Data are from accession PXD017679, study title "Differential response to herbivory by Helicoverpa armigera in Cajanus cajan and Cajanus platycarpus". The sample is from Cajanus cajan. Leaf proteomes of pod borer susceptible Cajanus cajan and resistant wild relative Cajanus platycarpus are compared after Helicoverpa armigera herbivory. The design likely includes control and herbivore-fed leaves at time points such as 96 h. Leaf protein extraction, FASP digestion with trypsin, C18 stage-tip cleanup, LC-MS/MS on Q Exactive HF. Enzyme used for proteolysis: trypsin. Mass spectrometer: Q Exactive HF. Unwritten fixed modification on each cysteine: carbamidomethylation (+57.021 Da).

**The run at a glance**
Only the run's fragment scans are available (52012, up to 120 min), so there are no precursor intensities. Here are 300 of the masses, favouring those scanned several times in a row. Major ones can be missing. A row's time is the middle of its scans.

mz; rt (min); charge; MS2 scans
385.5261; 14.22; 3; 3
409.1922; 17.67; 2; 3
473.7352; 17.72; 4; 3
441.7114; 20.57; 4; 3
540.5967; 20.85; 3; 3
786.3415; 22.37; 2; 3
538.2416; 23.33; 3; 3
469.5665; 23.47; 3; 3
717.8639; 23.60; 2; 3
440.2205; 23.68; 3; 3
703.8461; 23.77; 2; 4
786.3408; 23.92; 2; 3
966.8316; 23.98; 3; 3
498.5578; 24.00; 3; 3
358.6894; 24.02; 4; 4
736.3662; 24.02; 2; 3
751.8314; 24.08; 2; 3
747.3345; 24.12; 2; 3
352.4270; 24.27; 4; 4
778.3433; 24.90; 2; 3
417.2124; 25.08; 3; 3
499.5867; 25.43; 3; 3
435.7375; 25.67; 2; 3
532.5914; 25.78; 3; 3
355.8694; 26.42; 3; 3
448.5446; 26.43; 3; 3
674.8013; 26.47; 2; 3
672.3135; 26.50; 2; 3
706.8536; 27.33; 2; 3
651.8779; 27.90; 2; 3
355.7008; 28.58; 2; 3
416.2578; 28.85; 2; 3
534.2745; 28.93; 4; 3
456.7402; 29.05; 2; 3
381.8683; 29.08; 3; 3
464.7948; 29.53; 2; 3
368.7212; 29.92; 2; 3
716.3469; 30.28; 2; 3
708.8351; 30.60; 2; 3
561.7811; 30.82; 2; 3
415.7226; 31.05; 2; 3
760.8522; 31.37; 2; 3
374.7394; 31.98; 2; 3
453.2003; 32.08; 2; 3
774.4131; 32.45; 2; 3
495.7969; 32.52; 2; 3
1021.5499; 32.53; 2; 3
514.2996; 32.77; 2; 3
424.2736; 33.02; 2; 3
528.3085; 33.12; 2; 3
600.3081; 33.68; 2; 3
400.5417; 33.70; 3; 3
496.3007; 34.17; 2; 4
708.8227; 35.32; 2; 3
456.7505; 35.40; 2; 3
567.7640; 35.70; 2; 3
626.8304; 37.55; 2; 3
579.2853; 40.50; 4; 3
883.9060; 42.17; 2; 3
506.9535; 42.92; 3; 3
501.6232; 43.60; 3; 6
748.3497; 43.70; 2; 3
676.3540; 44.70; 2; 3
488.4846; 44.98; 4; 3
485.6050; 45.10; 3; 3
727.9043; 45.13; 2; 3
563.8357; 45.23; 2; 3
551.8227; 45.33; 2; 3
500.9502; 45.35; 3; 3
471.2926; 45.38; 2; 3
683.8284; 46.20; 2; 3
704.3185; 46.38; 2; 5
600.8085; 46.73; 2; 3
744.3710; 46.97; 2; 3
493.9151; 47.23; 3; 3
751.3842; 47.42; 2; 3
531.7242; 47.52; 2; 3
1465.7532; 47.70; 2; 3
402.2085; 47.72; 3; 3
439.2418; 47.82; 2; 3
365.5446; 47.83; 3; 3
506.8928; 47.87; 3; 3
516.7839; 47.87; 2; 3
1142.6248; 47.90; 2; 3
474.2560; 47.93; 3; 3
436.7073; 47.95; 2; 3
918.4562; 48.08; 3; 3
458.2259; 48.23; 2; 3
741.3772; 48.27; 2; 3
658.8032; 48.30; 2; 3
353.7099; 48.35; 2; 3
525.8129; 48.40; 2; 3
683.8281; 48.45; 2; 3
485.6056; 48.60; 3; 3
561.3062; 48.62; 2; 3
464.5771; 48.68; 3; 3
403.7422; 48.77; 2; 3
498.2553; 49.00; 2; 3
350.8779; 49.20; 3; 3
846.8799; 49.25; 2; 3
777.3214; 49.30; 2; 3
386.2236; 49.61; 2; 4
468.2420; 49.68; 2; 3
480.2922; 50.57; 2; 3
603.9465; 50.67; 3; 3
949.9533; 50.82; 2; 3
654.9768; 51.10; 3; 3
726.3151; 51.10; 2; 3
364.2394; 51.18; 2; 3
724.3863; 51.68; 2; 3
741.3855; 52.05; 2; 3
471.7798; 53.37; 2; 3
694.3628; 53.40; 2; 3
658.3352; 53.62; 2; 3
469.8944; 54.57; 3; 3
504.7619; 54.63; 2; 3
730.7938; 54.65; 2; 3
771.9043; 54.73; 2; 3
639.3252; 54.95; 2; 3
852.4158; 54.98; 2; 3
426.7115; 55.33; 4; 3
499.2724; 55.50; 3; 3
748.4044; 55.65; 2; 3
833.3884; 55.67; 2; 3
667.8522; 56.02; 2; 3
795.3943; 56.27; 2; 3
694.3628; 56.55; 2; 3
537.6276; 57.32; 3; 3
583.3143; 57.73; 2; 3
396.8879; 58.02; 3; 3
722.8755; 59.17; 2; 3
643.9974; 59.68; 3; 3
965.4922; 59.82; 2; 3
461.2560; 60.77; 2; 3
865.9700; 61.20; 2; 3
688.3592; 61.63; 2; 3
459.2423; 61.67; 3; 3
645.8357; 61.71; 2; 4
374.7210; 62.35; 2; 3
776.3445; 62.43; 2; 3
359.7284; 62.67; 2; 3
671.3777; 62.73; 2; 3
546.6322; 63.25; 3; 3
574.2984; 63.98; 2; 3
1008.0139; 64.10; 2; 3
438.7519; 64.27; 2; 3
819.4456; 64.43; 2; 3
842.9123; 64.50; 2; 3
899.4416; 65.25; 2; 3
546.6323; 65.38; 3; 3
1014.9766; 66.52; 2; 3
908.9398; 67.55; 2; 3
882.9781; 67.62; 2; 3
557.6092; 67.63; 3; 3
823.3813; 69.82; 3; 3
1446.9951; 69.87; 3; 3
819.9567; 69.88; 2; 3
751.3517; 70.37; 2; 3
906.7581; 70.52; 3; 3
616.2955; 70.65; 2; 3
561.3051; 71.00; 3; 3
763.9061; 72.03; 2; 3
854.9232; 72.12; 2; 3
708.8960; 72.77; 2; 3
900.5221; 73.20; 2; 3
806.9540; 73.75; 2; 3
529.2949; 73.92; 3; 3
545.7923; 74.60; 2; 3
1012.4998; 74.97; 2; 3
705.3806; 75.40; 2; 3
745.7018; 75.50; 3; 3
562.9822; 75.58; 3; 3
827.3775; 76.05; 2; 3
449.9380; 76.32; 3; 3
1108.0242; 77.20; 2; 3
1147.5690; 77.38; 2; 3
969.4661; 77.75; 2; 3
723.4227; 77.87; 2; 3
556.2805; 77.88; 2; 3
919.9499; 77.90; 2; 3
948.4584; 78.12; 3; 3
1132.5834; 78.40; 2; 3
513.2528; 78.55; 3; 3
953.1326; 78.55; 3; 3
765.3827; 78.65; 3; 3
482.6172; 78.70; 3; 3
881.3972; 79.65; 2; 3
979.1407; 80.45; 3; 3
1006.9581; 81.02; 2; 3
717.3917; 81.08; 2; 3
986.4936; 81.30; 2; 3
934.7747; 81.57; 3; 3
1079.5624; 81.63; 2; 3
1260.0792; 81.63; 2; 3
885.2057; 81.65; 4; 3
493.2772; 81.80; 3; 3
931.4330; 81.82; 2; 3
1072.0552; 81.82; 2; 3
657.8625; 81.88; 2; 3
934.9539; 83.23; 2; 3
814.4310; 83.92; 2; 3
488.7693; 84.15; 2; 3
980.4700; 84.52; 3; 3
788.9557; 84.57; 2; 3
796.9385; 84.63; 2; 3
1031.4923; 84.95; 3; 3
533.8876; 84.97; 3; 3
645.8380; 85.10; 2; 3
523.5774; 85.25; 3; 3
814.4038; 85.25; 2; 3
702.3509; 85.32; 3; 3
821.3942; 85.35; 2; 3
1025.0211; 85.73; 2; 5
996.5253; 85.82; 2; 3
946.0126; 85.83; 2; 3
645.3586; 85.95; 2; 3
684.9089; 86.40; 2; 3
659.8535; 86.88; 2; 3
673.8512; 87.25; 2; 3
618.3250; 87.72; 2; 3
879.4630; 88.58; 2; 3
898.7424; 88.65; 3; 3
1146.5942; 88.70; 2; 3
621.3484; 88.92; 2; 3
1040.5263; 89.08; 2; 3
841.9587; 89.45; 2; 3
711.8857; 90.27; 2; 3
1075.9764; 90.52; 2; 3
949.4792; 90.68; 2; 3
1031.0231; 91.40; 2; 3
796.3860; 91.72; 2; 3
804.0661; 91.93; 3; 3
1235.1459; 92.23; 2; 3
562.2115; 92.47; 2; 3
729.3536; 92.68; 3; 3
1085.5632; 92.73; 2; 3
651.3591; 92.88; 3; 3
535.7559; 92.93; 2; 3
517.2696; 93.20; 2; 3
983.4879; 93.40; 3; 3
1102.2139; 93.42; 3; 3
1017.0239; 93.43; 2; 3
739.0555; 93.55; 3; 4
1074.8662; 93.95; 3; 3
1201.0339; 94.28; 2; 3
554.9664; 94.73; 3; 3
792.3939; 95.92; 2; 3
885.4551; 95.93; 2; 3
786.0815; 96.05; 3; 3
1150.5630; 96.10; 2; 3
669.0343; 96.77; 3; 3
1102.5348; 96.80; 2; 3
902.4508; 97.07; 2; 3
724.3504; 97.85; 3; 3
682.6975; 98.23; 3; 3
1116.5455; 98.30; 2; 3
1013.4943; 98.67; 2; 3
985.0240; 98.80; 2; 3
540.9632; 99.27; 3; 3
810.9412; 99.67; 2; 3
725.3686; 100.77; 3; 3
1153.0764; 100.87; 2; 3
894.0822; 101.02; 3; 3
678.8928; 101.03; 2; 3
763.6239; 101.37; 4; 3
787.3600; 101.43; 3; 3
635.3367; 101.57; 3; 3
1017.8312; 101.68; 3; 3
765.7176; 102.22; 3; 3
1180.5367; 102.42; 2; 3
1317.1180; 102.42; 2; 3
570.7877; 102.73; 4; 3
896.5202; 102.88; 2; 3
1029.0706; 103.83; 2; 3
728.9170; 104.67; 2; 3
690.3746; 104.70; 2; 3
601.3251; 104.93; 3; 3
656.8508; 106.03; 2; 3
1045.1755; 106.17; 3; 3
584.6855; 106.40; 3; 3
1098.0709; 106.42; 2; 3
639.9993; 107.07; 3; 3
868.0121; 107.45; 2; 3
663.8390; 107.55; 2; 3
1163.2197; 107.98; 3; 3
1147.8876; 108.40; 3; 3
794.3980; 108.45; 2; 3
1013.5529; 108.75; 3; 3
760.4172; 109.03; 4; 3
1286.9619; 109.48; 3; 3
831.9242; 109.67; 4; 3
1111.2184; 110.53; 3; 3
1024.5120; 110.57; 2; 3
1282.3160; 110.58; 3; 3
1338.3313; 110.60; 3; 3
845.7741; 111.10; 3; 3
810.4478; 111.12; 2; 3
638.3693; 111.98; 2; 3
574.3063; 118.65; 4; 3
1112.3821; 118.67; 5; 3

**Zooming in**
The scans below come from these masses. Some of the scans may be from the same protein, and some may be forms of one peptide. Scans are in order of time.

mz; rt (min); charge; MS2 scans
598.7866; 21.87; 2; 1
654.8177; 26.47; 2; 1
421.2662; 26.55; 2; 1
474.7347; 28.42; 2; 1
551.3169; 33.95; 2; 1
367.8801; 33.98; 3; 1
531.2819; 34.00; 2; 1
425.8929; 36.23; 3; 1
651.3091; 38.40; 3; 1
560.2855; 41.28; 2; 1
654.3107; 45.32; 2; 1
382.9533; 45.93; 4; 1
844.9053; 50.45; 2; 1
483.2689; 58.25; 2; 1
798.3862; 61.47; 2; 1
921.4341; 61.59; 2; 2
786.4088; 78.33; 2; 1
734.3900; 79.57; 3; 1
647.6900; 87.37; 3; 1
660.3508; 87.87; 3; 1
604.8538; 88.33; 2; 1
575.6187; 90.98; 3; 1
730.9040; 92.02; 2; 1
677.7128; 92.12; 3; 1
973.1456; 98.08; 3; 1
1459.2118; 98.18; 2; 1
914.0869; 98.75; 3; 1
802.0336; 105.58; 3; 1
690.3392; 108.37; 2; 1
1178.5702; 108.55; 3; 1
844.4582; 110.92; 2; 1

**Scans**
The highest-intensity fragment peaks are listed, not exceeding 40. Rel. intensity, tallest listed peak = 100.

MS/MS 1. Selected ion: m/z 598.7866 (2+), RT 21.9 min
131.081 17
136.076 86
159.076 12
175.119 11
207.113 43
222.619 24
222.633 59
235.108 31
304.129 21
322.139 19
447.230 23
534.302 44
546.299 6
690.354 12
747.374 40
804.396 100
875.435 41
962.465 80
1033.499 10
Fragment ions:
175.119 → y1 +R
447.230 → y4 +NAS
546.299 → y5 +V
690.354 → y7 +GS
747.374 → y8 +G
804.396 → y9 +G
875.435 → y10 +A
962.465 → y11 +S
1033.499 → y12 +A
235.108 → b2 +YA
322.139 → b3 +S
304.129 → b3-H2O
207.113 → a2
131.081 → internal AS-CO
159.076 → internal AS
136.076 → Imm-Y
Match: YASAGGGSVNASR
How sure: confident, 99%
Competing matches: none close
From: isoamylase (KK1_038091, A0A151RD71)

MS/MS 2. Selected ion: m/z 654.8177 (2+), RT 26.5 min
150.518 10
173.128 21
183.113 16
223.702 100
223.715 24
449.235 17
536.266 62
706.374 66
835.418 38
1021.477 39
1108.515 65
Fragment ions:
449.235 → y5
536.266 → y6 +S
706.374 → y8 +GI
835.418 → y9 +E
1021.477 → y11 +GE
1108.515 → y12 +S
183.113 → b2-H2O
173.128 → a2
Match: VTSGEEGISSASGK
How sure: probable, 90%
Competing matches: none close
From: Regulator of nonsense transcripts 2 (KK1_031909, A0A151RVD7)

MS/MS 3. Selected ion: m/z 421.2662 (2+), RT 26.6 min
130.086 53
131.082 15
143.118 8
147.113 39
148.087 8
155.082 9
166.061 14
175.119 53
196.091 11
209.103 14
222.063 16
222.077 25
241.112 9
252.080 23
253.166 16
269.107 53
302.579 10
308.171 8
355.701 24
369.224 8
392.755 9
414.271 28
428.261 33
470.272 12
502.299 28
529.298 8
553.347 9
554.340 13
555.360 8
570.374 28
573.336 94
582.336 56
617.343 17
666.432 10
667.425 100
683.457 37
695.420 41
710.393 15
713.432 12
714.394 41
Fragment ions:
147.113 → y1 +K
414.271 → y4 +PGL
570.374 → y5 +R
683.457 → y6 +I
392.755 → y7^2 +T
428.261 → b4
582.336 → b6 +PG
695.420 → b7 +L
130.086 → y1-NH3
553.347 → y5-NH3
666.432 → y6-NH3
131.082 → a2
554.340 → a6
667.425 → a7
Match: GTIRPGLK
How sure: confident, 99%
Competing matches: none close
From: P40 (KK1_000577, A0A151SHX2)

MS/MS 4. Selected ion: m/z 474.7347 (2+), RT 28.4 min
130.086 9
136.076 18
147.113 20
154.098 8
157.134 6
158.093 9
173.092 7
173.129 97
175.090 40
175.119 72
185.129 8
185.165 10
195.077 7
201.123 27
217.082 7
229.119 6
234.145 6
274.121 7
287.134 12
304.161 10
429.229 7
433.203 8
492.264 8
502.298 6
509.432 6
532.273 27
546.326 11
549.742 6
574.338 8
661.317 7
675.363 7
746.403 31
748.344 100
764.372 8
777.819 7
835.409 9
Fragment ions:
175.119 → y1 +R
304.161 → y2 +E
433.203 → y3 +E
532.273 → y4 +V
661.317 → y5 +E
748.344 → y6 +S
201.123 → b2 +SI
158.093 → y1-NH3
287.134 → y2-NH3
173.129 → a2
217.082 → internal SE
229.119 → internal EV
Match: SISEVEER
How sure: confident, 99%
Competing matches: none close
From: Adipocyte plasma membrane-associated protein (KK1_032055, A0A151RUW8)

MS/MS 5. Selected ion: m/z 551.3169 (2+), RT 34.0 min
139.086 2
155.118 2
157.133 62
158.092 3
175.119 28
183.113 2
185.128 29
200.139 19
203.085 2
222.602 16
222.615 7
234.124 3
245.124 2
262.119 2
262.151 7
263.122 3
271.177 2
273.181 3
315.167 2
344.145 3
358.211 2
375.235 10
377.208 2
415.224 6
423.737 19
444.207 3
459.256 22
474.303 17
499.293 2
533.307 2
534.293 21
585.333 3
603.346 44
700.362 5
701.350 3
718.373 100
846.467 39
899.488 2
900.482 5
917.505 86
Fragment ions:
175.119 → y1 +R
262.151 → y2 +S
375.235 → y3 +L
474.303 → y4 +V
603.346 → y5 +E
718.373 → y6 +D
846.467 → y7 +K
423.737 → y7^2
917.505 → y8 +A
459.256 → y8^2
185.128 → b2 +AI
158.092 → y1-NH3
245.124 → y2-NH3
358.211 → y3-NH3
585.333 → y5-H2O
700.362 → y6-H2O
701.350 → y6-NH3
415.224 → y7-NH3^2
899.488 → y8-H2O
900.482 → y8-NH3
157.133 → a2
200.139 → internal AK
315.167 → internal AKD
344.145 → internal DEV
444.207 → internal AKDE
Match: AIAKDEVLSR
How sure: confident, 99%
Competing matches: none close
From: isoamylase (KK1_038091, A0A151RD71)

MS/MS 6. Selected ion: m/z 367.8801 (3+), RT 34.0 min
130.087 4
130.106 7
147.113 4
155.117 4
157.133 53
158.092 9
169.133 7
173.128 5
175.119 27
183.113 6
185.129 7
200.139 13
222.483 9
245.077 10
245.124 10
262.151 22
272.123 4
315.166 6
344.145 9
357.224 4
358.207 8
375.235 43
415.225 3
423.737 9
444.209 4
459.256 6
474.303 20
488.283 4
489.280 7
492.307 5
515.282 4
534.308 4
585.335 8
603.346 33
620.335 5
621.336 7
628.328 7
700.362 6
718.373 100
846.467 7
The same neutral mass as scan 5, in a different charge state and at about the same time. Shared peaks include scan 5's y2, y3, y4, y5, y6, y7, y7^2 and y8^2.
Fragment ions:
175.119 → y1 +R
262.151 → y2 +S
375.235 → y3 +L
474.303 → y4 +V
603.346 → y5 +E
718.373 → y6 +D
846.467 → y7 +K
423.737 → y7^2
459.256 → y8^2 +A
185.129 → b2 +AI
628.328 → b6
158.092 → y1-NH3
245.124 → y2-NH3
357.224 → y3-H2O
358.207 → y3-NH3
585.335 → y5-H2O
700.362 → y6-H2O
415.225 → y7-NH3^2
157.133 → a2
200.139 → internal AK
245.077 → internal DE
315.166 → internal AKD
344.145 → internal DEV
444.209 → internal AKDE
Match: AIAKDEVLSR
How sure: confident, 99%
Competing matches: none close
From: isoamylase (KK1_038091, A0A151RD71)

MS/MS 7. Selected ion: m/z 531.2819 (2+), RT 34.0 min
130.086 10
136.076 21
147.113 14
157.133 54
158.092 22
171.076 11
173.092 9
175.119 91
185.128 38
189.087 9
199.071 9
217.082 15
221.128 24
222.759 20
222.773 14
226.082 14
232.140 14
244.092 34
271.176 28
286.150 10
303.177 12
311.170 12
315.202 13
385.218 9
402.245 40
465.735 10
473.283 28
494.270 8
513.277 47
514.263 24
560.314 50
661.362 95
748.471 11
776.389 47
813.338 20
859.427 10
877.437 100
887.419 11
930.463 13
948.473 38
Fragment ions:
175.119 → y1 +R
303.177 → y2 +Q
473.283 → y4 +GL
560.314 → y5 +S
661.362 → y6 +T
776.389 → y7 +D
877.437 → y8 +T
948.473 → y9 +A
185.128 → b2 +LA
158.092 → y1-NH3
286.150 → y2-NH3
859.427 → y8-H2O
930.463 → y9-H2O
465.735 → y9-H2O^2
157.133 → a2
171.076 → internal TS-H2O
173.092 → internal AT
189.087 → internal TS
199.071 → internal TD-H2O
217.082 → internal TD
Match: LATDTSGLQR
How sure: confident, 99%
Competing matches: none close
From: Protease Do-like 5, chloroplastic (KK1_031536, A0A151RWA2)

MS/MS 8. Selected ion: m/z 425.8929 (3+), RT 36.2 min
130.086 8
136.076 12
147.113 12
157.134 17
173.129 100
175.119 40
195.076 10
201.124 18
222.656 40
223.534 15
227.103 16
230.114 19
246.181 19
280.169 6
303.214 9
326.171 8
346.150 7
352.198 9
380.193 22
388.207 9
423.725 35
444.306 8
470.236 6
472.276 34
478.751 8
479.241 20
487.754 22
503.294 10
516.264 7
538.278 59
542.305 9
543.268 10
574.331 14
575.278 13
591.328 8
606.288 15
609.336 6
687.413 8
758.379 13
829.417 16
Fragment ions:
175.119 → y1 +R
444.306 → y3 +LR
222.656 → y3^2
280.169 → y4^2 +D
388.207 → y6^2 +SE
423.725 → y7^2 +A
487.754 → y8^2 +Q
538.278 → y9^2 +T
201.124 → b2 +SL
542.305 → y4-NH3
758.379 → y6-NH3
829.417 → y7-NH3
478.751 → y8-H2O^2
479.241 → y8-NH3^2
173.129 → a2
230.114 → internal TQ
Match: SLTQASEDLRR
How sure: confident, 99%
Competing matches: none close
From: Mce/MlaD domain-containing protein (KK1_003069, A0A151SPZ3)

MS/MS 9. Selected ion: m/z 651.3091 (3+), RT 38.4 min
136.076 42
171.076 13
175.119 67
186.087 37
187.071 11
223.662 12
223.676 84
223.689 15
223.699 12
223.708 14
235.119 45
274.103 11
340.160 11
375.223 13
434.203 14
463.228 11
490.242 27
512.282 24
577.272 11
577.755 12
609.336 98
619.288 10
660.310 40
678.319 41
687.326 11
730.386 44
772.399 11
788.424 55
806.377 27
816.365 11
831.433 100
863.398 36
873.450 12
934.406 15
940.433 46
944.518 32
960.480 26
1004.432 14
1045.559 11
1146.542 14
Fragment ions:
375.223 → y3 +LDK
512.282 → y4 +H
609.336 → y5 +P
772.399 → y6 +Y
873.450 → y7 +T
960.480 → y8 +S
1146.542 → y10 +GE
490.242 → b4
577.272 → b5 +S
678.319 → b6 +T
806.377 → b7 +Q
863.398 → b8 +G
816.365 → y15-NH3^2
660.310 → b6-H2O
274.103 → internal GES
463.228 → internal PHLD
136.076 → Imm-Y
Match: FRGESTQGESTYPHLDK
How sure: confident, 99%
Competing matches: none close
From: Protein tolB (KK1_028774, A0A151S3V2)

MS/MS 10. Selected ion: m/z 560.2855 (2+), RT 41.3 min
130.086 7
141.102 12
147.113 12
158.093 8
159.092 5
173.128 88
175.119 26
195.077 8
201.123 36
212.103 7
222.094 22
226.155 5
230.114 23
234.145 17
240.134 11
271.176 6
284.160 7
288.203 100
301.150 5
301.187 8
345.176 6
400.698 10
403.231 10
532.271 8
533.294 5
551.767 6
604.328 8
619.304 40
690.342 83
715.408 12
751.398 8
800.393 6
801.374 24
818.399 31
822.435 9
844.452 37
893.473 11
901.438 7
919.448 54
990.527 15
Compared with scan 8, the neutral mass is about 156.10 Da lighter. The peaks in common include scan 8's b2 and y1. Shifted by that mass: scan 8's y3 to 288.203 (y2 here).
Fragment ions:
175.119 → y1 +R
288.203 → y2 +L
403.231 → y3 +D
532.271 → y4 +E
619.304 → y5 +S
690.342 → y6 +A
818.399 → y7 +Q
919.448 → y8 +T
201.123 → b2 +SL
158.093 → y1-NH3
271.176 → y2-NH3
301.150 → y5-H2O^2
800.393 → y7-H2O
801.374 → y7-NH3
400.698 → y7-H2O^2
901.438 → y8-H2O
284.160 → b3-H2O
173.128 → a2
551.767 → precursor-NH3^2
212.103 → internal TQ-H2O
230.114 → internal TQ
Match: SLTQASEDLR
How sure: confident, 99%
Competing matches: none close
From: Mce/MlaD domain-containing protein (KK1_003069, A0A151SPZ3)
Probable second peptide in the scan: KPAAFAGLESK, charge 2, m/z 559.81; its peaks: y1 147.113, b2 226.155, y2 234.145, y5 533.294, y6 604.328, y7 751.398, y8 822.435, y9 893.473, y10 990.527

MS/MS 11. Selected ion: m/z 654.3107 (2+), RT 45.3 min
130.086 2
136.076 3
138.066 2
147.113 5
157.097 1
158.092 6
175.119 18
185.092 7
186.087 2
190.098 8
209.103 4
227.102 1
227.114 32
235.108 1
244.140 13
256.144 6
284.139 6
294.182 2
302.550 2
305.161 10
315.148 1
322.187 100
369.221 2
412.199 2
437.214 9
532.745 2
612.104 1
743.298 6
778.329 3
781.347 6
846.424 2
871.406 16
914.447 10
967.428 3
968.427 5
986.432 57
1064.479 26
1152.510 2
Fragment ions:
175.119 → y1 +R
322.187 → y2 +F
437.214 → y3 +D
781.347 → y6 +QTD
967.428 → y7 +W
1064.479 → y8 +P
532.745 → y8^2
244.140 → b2 +SR
871.406 → b7
986.432 → b8 +D
158.092 → y1-NH3
305.161 → y2-NH3
227.114 → b2-NH3
968.427 → b8-H2O
256.144 → internal PW-CO
284.139 → internal PW
315.148 → internal WQ
412.199 → internal PWQ
743.298 → internal PWQTDD
Match: SRPWQTDDFR
How sure: confident, 99%
Competing matches: none close
From: Protein tolB (KK1_028774, A0A151S3V2)

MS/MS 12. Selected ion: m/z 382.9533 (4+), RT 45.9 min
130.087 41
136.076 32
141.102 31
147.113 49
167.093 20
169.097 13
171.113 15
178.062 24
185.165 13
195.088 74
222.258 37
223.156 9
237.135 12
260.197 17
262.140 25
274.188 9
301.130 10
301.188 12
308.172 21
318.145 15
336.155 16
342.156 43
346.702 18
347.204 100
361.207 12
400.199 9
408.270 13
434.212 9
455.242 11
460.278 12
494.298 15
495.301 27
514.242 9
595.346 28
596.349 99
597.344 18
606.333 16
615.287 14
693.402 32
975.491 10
Fragment ions:
147.113 → y1 +K
262.140 → y2 +D
361.207 → y3 +V
460.278 → y4 +V
975.491 → y8
342.156 → b3 +FGH
455.242 → b4 +I
130.087 → y1-NH3
308.172 → internal GHI
400.199 → internal YHV
514.242 → internal NYHV
136.076 → Imm-Y
Match: FGHIVTNYHVVDK
How sure: confident, 99%
Competing matches: none close
From: Protease Do-like 5, chloroplastic (KK1_031536, A0A151RWA2)

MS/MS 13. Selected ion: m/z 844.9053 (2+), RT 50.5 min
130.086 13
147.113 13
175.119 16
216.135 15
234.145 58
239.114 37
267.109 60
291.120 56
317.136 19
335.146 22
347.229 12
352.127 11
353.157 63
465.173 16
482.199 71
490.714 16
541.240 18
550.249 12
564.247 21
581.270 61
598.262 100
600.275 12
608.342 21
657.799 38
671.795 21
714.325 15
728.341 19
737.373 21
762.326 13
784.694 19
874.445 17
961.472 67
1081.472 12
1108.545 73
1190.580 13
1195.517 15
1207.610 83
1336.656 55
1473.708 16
Fragment ions:
147.113 → y1 +K
234.145 → y2 +S
347.229 → y3 +L
608.342 → y5 +NF
874.445 → y7 +HE
961.472 → y8 +S
1108.545 → y9 +F
1207.610 → y10 +V
1336.656 → y11 +E
1473.708 → y12 +H
353.157 → b3 +NTH
482.199 → b4 +E
581.270 → b5 +V
728.341 → b6 +F
1081.472 → b9 +SHE
541.240 → b9^2
1195.517 → b10 +N
598.262 → b10^2
671.795 → b11^2 +F
130.086 → y1-NH3
216.135 → y2-H2O
1190.580 → y10-NH3
335.146 → b3-H2O
465.173 → b4-NH3
564.247 → b5-NH3
239.114 → internal TH
267.109 → internal HE
Match: NTHEVFSHENFLSK
How sure: confident, 99%
Competing matches: none close
From: isoamylase (KK1_038091, A0A151RD71)

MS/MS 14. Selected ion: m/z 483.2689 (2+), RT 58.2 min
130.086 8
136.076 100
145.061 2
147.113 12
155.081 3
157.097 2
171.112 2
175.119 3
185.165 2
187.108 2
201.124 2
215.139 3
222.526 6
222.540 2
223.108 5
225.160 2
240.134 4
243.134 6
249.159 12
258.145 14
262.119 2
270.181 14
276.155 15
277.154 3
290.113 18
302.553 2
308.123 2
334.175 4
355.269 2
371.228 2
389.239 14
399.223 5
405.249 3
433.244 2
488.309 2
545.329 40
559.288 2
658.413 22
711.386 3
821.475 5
Fragment ions:
147.113 → y1 +K
276.155 → y2 +E
389.239 → y3 +I
488.309 → y4 +V
545.329 → y5 +G
658.413 → y6 +L
821.475 → y7 +Y
145.061 → b2 +GS
308.123 → b3 +Y
130.086 → y1-NH3
258.145 → y2-H2O
371.228 → y3-H2O
290.113 → b3-H2O
559.288 → b6-H2O
157.097 → internal GV
171.112 → internal LG
215.139 → internal IE-CO
243.134 → internal IE
249.159 → internal YL-CO
270.181 → internal LGV
277.154 → internal YL
334.175 → internal YLG
399.223 → internal GVIE
433.244 → internal YLGV
136.076 → Imm-Y
Match: GSYLGVIEK
How sure: confident, 99%
Competing matches: none close
From: isoamylase (KK1_038091, A0A151RD71)

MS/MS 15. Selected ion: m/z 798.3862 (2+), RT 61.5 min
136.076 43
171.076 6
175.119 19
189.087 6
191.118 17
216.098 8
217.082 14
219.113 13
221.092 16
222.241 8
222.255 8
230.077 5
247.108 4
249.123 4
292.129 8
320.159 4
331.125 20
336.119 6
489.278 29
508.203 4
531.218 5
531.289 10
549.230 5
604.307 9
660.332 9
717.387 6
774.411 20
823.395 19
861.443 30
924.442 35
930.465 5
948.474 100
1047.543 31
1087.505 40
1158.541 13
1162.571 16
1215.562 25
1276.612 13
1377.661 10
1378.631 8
Fragment ions:
175.119 → y1 +R
489.278 → y4 +SNI
604.307 → y5 +D
717.387 → y6 +L
774.411 → y7 +G
861.443 → y8 +S
948.474 → y9 +S
1047.543 → y10 +V
1162.571 → y11 +D
1276.612 → y12 +N
1377.661 → y13 +T
219.113 → b2 +AF
320.159 → b3 +T
549.230 → b5 +ND
930.465 → y9-H2O
531.218 → b5-H2O
191.118 → a2
216.098 → internal TN
230.077 → internal ND
249.123 → internal FT
331.125 → internal TND
Match: AFTNDVSSGLDSNIR
How sure: confident, 99%
Competing matches: none close
From: isoamylase (KK1_038091, A0A151RD71)
Probable second peptide in the scan: TDYGAYTYENLER, charge 2, m/z 797.85; its peaks: b2 217.082, b5 508.203, y4 531.289, y5 660.332, y6 823.395, y7 924.442, y8 1087.505, y9 1158.541, y10 1215.562, y11 1378.631

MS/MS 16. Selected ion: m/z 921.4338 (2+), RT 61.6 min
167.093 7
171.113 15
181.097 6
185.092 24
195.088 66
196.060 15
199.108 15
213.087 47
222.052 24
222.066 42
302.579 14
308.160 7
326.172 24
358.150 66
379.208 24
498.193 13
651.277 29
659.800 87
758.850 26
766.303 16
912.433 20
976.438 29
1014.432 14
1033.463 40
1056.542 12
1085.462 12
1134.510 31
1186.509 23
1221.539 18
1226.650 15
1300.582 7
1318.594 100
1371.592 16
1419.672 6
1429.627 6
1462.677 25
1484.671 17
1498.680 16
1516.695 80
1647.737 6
Fragment ions:
651.277 → y5
766.303 → y6 +D
976.438 → y8 +PL
1033.463 → y9 +G
1134.510 → y10 +T
1221.539 → y11 +S
1318.594 → y12 +P
659.800 → y12^2
1516.695 → y14 +PT
758.850 → y14^2
213.087 → b2 +DP
326.172 → b3 +I
1300.582 → y12-H2O
1498.680 → y14-H2O
308.160 → b3-H2O
185.092 → a2
912.433 → precursor-H2O^2
171.113 → internal PT-CO
181.097 → internal PT-H2O
199.108 → internal PT
Match: DPIPTPSTGPLDQECSK
How sure: confident, 99%
Competing matches: none close
From: Mce/MlaD domain-containing protein (KK1_003069, A0A151SPZ3)

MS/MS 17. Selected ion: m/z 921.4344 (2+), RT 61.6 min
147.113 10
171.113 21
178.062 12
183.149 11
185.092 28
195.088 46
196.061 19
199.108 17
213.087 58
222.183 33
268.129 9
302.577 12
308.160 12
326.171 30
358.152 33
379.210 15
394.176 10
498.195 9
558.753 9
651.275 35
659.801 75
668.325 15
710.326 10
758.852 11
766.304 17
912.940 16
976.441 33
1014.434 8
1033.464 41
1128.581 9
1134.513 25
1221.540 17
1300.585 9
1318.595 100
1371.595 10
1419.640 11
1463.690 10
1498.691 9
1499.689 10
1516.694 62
The same precursor as scan 16 and at about the same time. Shared peaks include scan 16's y8, y9, y10, y11, y12, y12^2, y14 and y14^2.
Fragment ions:
147.113 → y1 +K
394.176 → y3 +CS
651.275 → y5 +QE
766.304 → y6 +D
976.441 → y8 +PL
1033.464 → y9 +G
1134.513 → y10 +T
1221.540 → y11 +S
1318.595 → y12 +P
659.801 → y12^2
1419.640 → y13 +T
710.326 → y13^2
1516.694 → y14 +P
758.852 → y14^2
213.087 → b2 +DP
326.171 → b3 +I
558.753 → y10-H2O^2
1300.585 → y12-H2O
1498.691 → y14-H2O
308.160 → b3-H2O
185.092 → a2
171.113 → internal PT-CO
199.108 → internal PT
1499.689 → y14-H2O iso1
Match: DPIPTPSTGPLDQECSK
How sure: confident, 99%
Competing matches: none close
From: Mce/MlaD domain-containing protein (KK1_003069, A0A151SPZ3)

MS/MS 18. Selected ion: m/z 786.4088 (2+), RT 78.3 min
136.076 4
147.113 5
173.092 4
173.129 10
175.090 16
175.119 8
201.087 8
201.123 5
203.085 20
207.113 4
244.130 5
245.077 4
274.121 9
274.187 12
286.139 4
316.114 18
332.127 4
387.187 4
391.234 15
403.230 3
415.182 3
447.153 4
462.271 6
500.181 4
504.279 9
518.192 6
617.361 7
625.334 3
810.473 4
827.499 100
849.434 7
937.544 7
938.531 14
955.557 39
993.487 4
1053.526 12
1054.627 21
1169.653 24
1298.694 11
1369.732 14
Fragment ions:
175.119 → y1 +R
274.187 → y2 +V
403.230 → y3 +E
504.279 → y4 +T
617.361 → y5 +L
827.499 → y7 +PL
955.557 → y8 +Q
1054.627 → y9 +V
1169.653 → y10 +D
1298.694 → y11 +E
1369.732 → y12 +A
203.085 → b2 +AM
274.121 → b3 +A
518.192 → b5 +ED
810.473 → y7-NH3
937.544 → y8-H2O
938.531 → y8-NH3
500.181 → b5-H2O
175.090 → a2
173.092 → internal AE-CO
201.087 → internal AE
245.077 → internal ED
316.114 → internal AED
332.127 → internal MAE
415.182 → internal AEDV
447.153 → internal MAED
Match: AMAEDVQPLLTEVR
How sure: confident, 99%
Competing matches: none close
From: Mce/MlaD domain-containing protein (KK1_003069, A0A151SPZ3)
Probable second peptide in the scan: VGSFQGEEIYAPFK, charge 2, m/z 786.39; its peaks: y1 147.113, b3 244.130, y3 391.234, y4 462.271, y5 625.334, y9 1053.526

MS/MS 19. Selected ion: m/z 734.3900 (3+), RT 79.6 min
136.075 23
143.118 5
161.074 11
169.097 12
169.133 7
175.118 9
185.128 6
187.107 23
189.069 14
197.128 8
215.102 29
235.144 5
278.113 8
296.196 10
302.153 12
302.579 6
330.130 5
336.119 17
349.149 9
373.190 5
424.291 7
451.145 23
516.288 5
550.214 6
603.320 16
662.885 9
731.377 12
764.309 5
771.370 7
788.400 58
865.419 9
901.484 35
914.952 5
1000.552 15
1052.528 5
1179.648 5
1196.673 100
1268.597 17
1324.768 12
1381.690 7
Fragment ions:
175.118 → y1 +R
516.288 → y4 +NNL
603.320 → y5 +S
731.377 → y6 +Q
788.400 → y7 +G
901.484 → y8 +L
1000.552 → y9 +V
1196.673 → y11 +PV
1324.768 → y12 +K
662.885 → y12^2
215.102 → b2 +VD
764.309 → b7
771.370 → y7-NH3
1179.648 → y11-NH3
187.107 → a2
169.133 → internal PV-CO
197.128 → internal PV
296.196 → internal PVV
330.130 → internal DVD
336.119 → internal DGY
424.291 → internal KPVV
451.145 → internal DGYD
136.075 → Imm-Y
Match: VDVDGYDIKPVVLGQSNNLR
How sure: confident, 99%
Competing matches: none close
From: Protease Do-like 5, chloroplastic (KK1_031536, A0A151RWA2)

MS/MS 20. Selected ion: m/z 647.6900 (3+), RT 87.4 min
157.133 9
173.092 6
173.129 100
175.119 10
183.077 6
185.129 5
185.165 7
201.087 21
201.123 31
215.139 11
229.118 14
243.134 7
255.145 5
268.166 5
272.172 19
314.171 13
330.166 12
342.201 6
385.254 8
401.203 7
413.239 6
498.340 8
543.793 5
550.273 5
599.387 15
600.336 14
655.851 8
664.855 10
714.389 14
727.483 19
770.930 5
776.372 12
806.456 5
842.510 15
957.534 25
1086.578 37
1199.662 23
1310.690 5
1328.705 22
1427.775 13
Fragment ions:
175.119 → y1 +R
272.172 → y2 +P
385.254 → y3 +I
498.340 → y4 +I
599.387 → y5 +T
727.483 → y6 +K
842.510 → y7 +D
957.534 → y8 +D
1086.578 → y9 +E
543.793 → y9^2
1199.662 → y10 +I
600.336 → y10^2
1328.705 → y11 +E
664.855 → y11^2
1427.775 → y12 +V
714.389 → y12^2
770.930 → y13^2 +I
806.456 → y14^2 +A
201.123 → b2 +SI
330.166 → b3 +E
401.203 → b4 +A
255.145 → y2-NH3
1310.690 → y11-H2O
655.851 → y11-H2O^2
173.129 → a2
157.133 → internal AI-CO
173.092 → internal EA-CO
183.077 → internal EA-H2O
185.129 → internal AI
201.087 → internal EA
215.139 → internal TI
229.118 → internal VE
243.134 → internal IE
314.171 → internal IEA
342.201 → internal IVE
413.239 → internal EAIV
Match: SIEAIVEIEDDKTIIPR
How sure: confident, 99%
Competing matches: none close
From: Mce/MlaD domain-containing protein (KK1_003069, A0A151SPZ3)

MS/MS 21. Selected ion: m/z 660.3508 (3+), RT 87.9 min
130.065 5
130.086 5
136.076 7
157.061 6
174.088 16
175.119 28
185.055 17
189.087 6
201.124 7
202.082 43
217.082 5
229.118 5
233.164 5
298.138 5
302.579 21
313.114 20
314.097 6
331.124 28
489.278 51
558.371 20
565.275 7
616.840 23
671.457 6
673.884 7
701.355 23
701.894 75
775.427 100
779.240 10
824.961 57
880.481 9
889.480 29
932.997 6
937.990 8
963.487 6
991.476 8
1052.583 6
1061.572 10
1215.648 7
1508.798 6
Fragment ions:
175.119 → y1 +R
489.278 → y5
701.355 → y7 +PD
616.840 → y11^2
701.894 → y13^2 +GI
775.427 → y14^2 +F
824.961 → y15^2 +V
889.480 → y16^2 +E
932.997 → y17^2 +S
202.082 → b2 +NS
331.124 → b3 +E
1052.583 → y10-NH3
1215.648 → y11-NH3
880.481 → y16-H2O^2
185.055 → b2-NH3
313.114 → b3-H2O
314.097 → b3-NH3
174.088 → a2
189.087 → internal SE-CO
201.124 → internal EV-CO
217.082 → internal SE
229.118 → internal EV
136.076 → Imm-Y
Match: NSEVFGIYLVRPDGSGLR
How sure: confident, 99%
Competing matches: none close
From: Protein tolB (KK1_028774, A0A151S3V2)

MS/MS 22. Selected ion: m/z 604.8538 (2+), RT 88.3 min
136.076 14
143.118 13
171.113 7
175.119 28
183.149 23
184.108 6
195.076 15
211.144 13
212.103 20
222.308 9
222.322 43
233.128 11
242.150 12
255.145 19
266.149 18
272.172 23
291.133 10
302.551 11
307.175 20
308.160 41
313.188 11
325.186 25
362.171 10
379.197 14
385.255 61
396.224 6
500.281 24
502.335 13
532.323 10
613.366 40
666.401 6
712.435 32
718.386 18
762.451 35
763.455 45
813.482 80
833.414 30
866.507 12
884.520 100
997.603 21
Fragment ions:
175.119 → y1 +R
272.172 → y2 +P
385.255 → y3 +I
500.281 → y4 +D
613.366 → y5 +L
712.435 → y6 +V
813.482 → y7 +T
884.520 → y8 +A
997.603 → y9 +L
212.103 → b2 +NP
325.186 → b3 +L
396.224 → b4 +A
255.145 → y2-NH3
866.507 → y8-H2O
195.076 → b2-NH3
307.175 → b3-H2O
308.160 → b3-NH3
379.197 → b4-NH3
184.108 → a2
183.149 → internal PL-CO
211.144 → internal PL
Match: NPLATVLDIPR
How sure: confident, 99%
Competing matches: none close
From: Mce/MlaD domain-containing protein (KK1_003069, A0A151SPZ3)

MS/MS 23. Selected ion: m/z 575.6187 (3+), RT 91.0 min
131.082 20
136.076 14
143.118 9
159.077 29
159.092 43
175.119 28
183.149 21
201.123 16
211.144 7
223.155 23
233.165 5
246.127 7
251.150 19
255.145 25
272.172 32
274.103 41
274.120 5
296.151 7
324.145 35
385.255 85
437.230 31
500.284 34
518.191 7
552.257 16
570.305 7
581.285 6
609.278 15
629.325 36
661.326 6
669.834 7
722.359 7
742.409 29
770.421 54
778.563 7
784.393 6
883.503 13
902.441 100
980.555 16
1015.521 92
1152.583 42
Fragment ions:
175.119 → y1 +R
272.172 → y2 +P
385.255 → y3 +L
500.284 → y4 +D
629.325 → y5 +E
742.409 → y6 +I
902.441 → y7 +C
1015.521 → y8 +I
1152.583 → y9 +H
669.834 → y10^2 +W
159.077 → b2 +TG
274.103 → b3 +D
255.145 → y2-NH3
661.326 → y10-NH3^2
131.082 → a2
183.149 → internal LP-CO
211.144 → internal LP
223.155 → internal HI-CO
246.127 → internal IC-CO
251.150 → internal HI
274.120 → internal IC
296.151 → internal WH-CO
324.145 → internal WH
437.230 → internal IWH
518.191 → internal CIED
552.257 → internal DIWH
159.092 → Imm-W
Match: TGDIWHICIEDLPR
How sure: confident, 99%
Competing matches: none close
From: isoamylase (KK1_038091, A0A151RD71)

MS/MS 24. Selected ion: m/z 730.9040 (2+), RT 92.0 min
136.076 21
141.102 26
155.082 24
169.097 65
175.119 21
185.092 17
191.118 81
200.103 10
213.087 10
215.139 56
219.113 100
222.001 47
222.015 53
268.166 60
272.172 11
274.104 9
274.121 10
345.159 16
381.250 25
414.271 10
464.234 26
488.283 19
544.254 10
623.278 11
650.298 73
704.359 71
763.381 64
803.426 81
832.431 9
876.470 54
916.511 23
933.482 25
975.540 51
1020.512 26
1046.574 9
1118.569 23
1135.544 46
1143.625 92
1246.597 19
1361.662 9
Fragment ions:
464.234 → y4
650.298 → y6 +GE
763.381 → y7 +L
876.470 → y8 +L
975.540 → y9 +V
1046.574 → y10 +A
1143.625 → y11 +P
219.113 → b2 +AF
191.118 → a2
268.166 → internal VPA
381.250 → internal PAVL
Match: AFVPAVLLGETESK
How sure: confident, 99%
Competing matches: none close
From: Regulator of nonsense transcripts 2 (KK1_031909, A0A151RVD7)

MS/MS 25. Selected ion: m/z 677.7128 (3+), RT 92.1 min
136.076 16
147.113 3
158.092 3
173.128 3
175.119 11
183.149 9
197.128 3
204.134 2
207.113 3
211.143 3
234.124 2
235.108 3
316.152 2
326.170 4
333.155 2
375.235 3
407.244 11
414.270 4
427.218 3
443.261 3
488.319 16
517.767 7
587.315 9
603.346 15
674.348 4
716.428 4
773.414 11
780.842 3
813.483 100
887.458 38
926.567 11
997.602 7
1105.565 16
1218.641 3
Fragment ions:
175.119 → y1 +R
488.319 → y4 +TVI
603.346 → y5 +D
716.428 → y6 +I
813.483 → y7 +P
407.244 → y7^2
926.567 → y8 +I
997.602 → y9 +A
443.261 → b5
674.348 → b8 +SSG
773.414 → b9 +V
887.458 → b10 +N
517.767 → b11^2 +F
1105.565 → b12 +A
1218.641 → b13 +I
158.092 → y1-NH3
183.149 → internal IP-CO
211.143 → internal IP
316.152 → internal DTV
326.170 → internal PID
333.155 → internal NFA
427.218 → internal PIDT
Match: KGTGVSSGVNFAIPIDTVIR
How sure: confident, 99%
Competing matches: none close
From: Protease Do-like 5, chloroplastic (KK1_031536, A0A151RWA2)

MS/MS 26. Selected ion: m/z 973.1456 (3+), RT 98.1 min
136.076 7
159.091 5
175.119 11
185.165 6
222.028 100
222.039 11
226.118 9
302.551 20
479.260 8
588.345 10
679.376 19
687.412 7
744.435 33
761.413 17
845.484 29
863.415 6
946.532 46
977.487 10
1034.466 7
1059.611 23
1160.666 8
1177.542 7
Fragment ions:
175.119 → y1 +R
588.345 → y6
687.412 → y7 +V
744.435 → y8 +G
845.484 → y9 +T
946.532 → y10 +T
1059.611 → y11 +L
1160.666 → y12 +T
863.415 → b8
1034.466 → b10 +GN
136.076 → Imm-Y
Match: VGQSCFAIGNPYGYENTLTTGVVSGLGR
How sure: probable, 90%
Competing matches: none close
From: Protease Do-like 5, chloroplastic (KK1_031536, A0A151RWA2)

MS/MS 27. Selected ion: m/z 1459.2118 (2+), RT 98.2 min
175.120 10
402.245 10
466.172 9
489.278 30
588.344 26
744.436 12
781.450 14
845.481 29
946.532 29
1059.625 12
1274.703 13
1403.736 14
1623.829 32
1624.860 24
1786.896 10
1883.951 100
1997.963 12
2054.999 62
Same neutral mass as scan 26, at another charge and at about the same time. Recurring here: that scan's y1, y6, y8, y9, y10 and y11.
Fragment ions:
175.120 → y1 +R
402.245 → y4 +GLG
489.278 → y5 +S
588.344 → y6 +V
744.436 → y8 +GV
845.481 → y9 +T
946.532 → y10 +T
1059.625 → y11 +L
1274.703 → y13 +NT
1403.736 → y14 +E
1623.829 → y16 +GY
1786.896 → y17 +Y
1883.951 → y18 +P
1997.963 → y19 +N
2054.999 → y20 +G
466.172 → internal SCFA
Match: VGQSCFAIGNPYGYENTLTTGVVSGLGR
How sure: confident, 99%
Competing matches: none close
From: Protease Do-like 5, chloroplastic (KK1_031536, A0A151RWA2)

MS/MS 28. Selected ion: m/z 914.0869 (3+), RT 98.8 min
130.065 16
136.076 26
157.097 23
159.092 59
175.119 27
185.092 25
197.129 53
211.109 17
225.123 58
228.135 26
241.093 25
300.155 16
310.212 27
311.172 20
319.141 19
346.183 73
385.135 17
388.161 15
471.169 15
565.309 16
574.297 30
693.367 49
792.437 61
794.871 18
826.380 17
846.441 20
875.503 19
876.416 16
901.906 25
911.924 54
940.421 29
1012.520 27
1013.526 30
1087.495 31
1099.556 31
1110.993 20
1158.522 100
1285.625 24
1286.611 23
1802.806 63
Fragment ions:
175.119 → y1 +R
346.183 → y3 +GN
574.297 → y5 +LD
826.380 → y7 +HD
940.421 → y8 +N
1087.495 → y9 +F
1158.522 → y10 +A
1802.806 → y16
901.906 → y16^2
1110.993 → y20^2
228.135 → b2 +LN
211.109 → b2-NH3
385.135 → internal PDGD
Match: LNGSFPSFSPDGDFIAFNHDLDGNR isolated at M+1
How sure: probable, 90%
Competing matches: none close
From: Protein tolB (KK1_028774, A0A151S3V2)

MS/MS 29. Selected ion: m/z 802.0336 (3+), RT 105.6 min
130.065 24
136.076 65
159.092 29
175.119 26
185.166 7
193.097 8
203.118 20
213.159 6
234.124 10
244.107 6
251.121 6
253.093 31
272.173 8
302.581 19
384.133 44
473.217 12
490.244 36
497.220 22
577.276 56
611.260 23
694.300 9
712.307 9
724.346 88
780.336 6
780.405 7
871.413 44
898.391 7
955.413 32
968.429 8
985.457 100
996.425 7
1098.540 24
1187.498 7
Fragment ions:
175.119 → y1 +R
490.244 → y4 +PMS
577.276 → y5 +S
724.346 → y6 +F
871.413 → y7 +F
985.457 → y8 +N
1098.540 → y9 +I
253.093 → b2 +DH
384.133 → b3 +M
497.220 → b4 +I
611.260 → b5 +N
712.307 → b6 +T
898.391 → b7 +W
955.413 → b8 +G
473.217 → y4-NH3
968.429 → y8-NH3
694.300 → b6-H2O
1187.498 → b10-H2O
244.107 → internal WG
136.076 → Imm-Y
159.092 → Imm-W
Match: DHMINTWGYSTINFFSPMSR
How sure: confident, 99%
Competing matches: none close
From: isoamylase (KK1_038091, A0A151RD71)

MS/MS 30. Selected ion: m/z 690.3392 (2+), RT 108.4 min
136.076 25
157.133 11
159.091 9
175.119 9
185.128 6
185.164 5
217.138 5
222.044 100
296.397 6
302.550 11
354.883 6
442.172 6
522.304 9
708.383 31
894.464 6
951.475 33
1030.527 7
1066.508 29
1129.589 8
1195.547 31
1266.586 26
Fragment ions:
175.119 → y1 +R
522.304 → y4 +SIF
708.383 → y5 +W
894.464 → y6 +W
951.475 → y7 +G
1066.508 → y8 +D
1195.547 → y9 +E
1266.586 → y10 +A
185.128 → b2 +IA
157.133 → a2
159.091 → Imm-W
Match: IAEDGWWSIFR
How sure: confident, 99%
Competing matches: none close
From: Protein tolB (KK1_028774, A0A151S3V2)

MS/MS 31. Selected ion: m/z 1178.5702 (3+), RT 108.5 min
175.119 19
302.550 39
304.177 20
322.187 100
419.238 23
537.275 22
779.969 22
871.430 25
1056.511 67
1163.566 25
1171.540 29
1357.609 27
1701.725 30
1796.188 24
Fragment ions:
175.119 → y1 +R
871.430 → y7
1056.511 → y9 +AN
1171.540 → y10 +D
1357.609 → y12 +AD
1701.725 → y15 +TNE
322.187 → b3 +ALH
537.275 → b6 +SAG
304.177 → b3-H2O
Match: ALHSAGIEVILDVVYNHTNEADDANPYTTSFR isolated at M+1
How sure: probable, 85%
Competing matches: none close
From: isoamylase (KK1_038091, A0A151RD71)

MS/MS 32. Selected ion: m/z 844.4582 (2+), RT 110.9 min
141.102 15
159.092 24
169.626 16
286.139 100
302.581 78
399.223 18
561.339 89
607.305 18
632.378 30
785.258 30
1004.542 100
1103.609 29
Fragment ions:
561.339 → y5
632.378 → y6 +A
1004.542 → y10
1103.609 → y11 +V
286.139 → b3 +DGI
399.223 → b4 +L
159.092 → Imm-W
Match: DGILWVGSIDAPFVAK
How sure: probable, 90%
Competing matches: none close
From: Adipocyte plasma membrane-associated protein (KK1_032055, A0A151RUW8)

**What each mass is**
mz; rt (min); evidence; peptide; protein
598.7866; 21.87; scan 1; YASAGGGSVNASR; isoamylase (A0A151RD71)
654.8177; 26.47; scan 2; VTSGEEGISSASGK; Regulator of nonsense transcripts 2 (A0A151RVD7)
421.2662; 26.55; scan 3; GTIRPGLK; P40 (A0A151SHX2)
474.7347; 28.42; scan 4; SISEVEER; Adipocyte plasma membrane-associated protein (A0A151RUW8)
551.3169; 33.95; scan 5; AIAKDEVLSR; isoamylase (A0A151RD71)
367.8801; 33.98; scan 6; AIAKDEVLSR; isoamylase (A0A151RD71)
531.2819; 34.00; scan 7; LATDTSGLQR; Protease Do-like 5, chloroplastic (A0A151RWA2)
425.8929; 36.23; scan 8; SLTQASEDLRR; Mce/MlaD domain-containing protein (A0A151SPZ3)
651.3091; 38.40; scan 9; FRGESTQGESTYPHLDK; Protein tolB (A0A151S3V2)
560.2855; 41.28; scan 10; SLTQASEDLR; Mce/MlaD domain-containing protein (A0A151SPZ3)
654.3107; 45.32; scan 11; SRPWQTDDFR; Protein tolB (A0A151S3V2)
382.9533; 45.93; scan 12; FGHIVTNYHVVDK; Protease Do-like 5, chloroplastic (A0A151RWA2)
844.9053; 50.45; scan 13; NTHEVFSHENFLSK; isoamylase (A0A151RD71)
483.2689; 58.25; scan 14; GSYLGVIEK; isoamylase (A0A151RD71)
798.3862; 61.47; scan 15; AFTNDVSSGLDSNIR; isoamylase (A0A151RD71)
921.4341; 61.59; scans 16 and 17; DPIPTPSTGPLDQECSK; Mce/MlaD domain-containing protein (A0A151SPZ3)
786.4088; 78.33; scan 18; AMAEDVQPLLTEVR; Mce/MlaD domain-containing protein (A0A151SPZ3)
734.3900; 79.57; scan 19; VDVDGYDIKPVVLGQSNNLR; Protease Do-like 5, chloroplastic (A0A151RWA2)
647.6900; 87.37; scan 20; SIEAIVEIEDDKTIIPR; Mce/MlaD domain-containing protein (A0A151SPZ3)
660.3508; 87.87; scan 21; NSEVFGIYLVRPDGSGLR; Protein tolB (A0A151S3V2)
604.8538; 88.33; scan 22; NPLATVLDIPR; Mce/MlaD domain-containing protein (A0A151SPZ3)
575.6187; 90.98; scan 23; TGDIWHICIEDLPR; isoamylase (A0A151RD71)
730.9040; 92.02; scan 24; AFVPAVLLGETESK; Regulator of nonsense transcripts 2 (A0A151RVD7)
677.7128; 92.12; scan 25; KGTGVSSGVNFAIPIDTVIR; Protease Do-like 5, chloroplastic (A0A151RWA2)
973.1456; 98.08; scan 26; VGQSCFAIGNPYGYENTLTTGVVSGLGR; Protease Do-like 5, chloroplastic (A0A151RWA2)
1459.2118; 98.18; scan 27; VGQSCFAIGNPYGYENTLTTGVVSGLGR; Protease Do-like 5, chloroplastic (A0A151RWA2)
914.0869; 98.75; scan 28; LNGSFPSFSPDGDFIAFNHDLDGNR isolated at M+1; Protein tolB (A0A151S3V2)
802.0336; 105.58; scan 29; DHMINTWGYSTINFFSPMSR; isoamylase (A0A151RD71)
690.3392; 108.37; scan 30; IAEDGWWSIFR; Protein tolB (A0A151S3V2)
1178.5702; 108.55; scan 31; ALHSAGIEVILDVVYNHTNEADDANPYTTSFR isolated at M+1; isoamylase (A0A151RD71)
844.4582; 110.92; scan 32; DGILWVGSIDAPFVAK; Adipocyte plasma membrane-associated protein (A0A151RUW8)

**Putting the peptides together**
- Scans 1, 5, 6, 13, 14, 15, 23, 29 and 31: 8 peptides of isoamylase (KK1_038091, A0A151RD71). These scans cover residues 71-84, 171-194, 227-259, 267-298, 376-385 and 581-594 of its 688 residues.
- Scans 2 and 24: 2 peptides of Regulator of nonsense transcripts 2 (KK1_031909, A0A151RVD7). These scans cover residues 326-339 and 365-378 of its 1196 residues.
- Scans 4 and 32: 2 peptides of Adipocyte plasma membrane-associated protein (KK1_032055, A0A151RUW8). These scans cover residues 342-365 of its 378 residues.
- Scans 7, 12, 19, 25, 26 and 27: 5 peptides of Protease Do-like 5, chloroplastic (KK1_031536, A0A151RWA2). These scans cover residues 121-143, 176-223 and 270-289 of its 305 residues.
- Scans 8, 10, 16, 17, 18, 20 and 22: 6 peptides of Mce/MlaD domain-containing protein (KK1_003069, A0A151SPZ3). These scans cover residues 65-75, 167-183, 206-222, 286-299 and 313-323 of its 382 residues.
- Scans 9, 11, 21, 28 and 30: 5 peptides of Protein tolB (KK1_028774, A0A151S3V2). These scans cover residues 164-173, 213-223, 314-330, 343-367 and 476-493 of its 625 residues.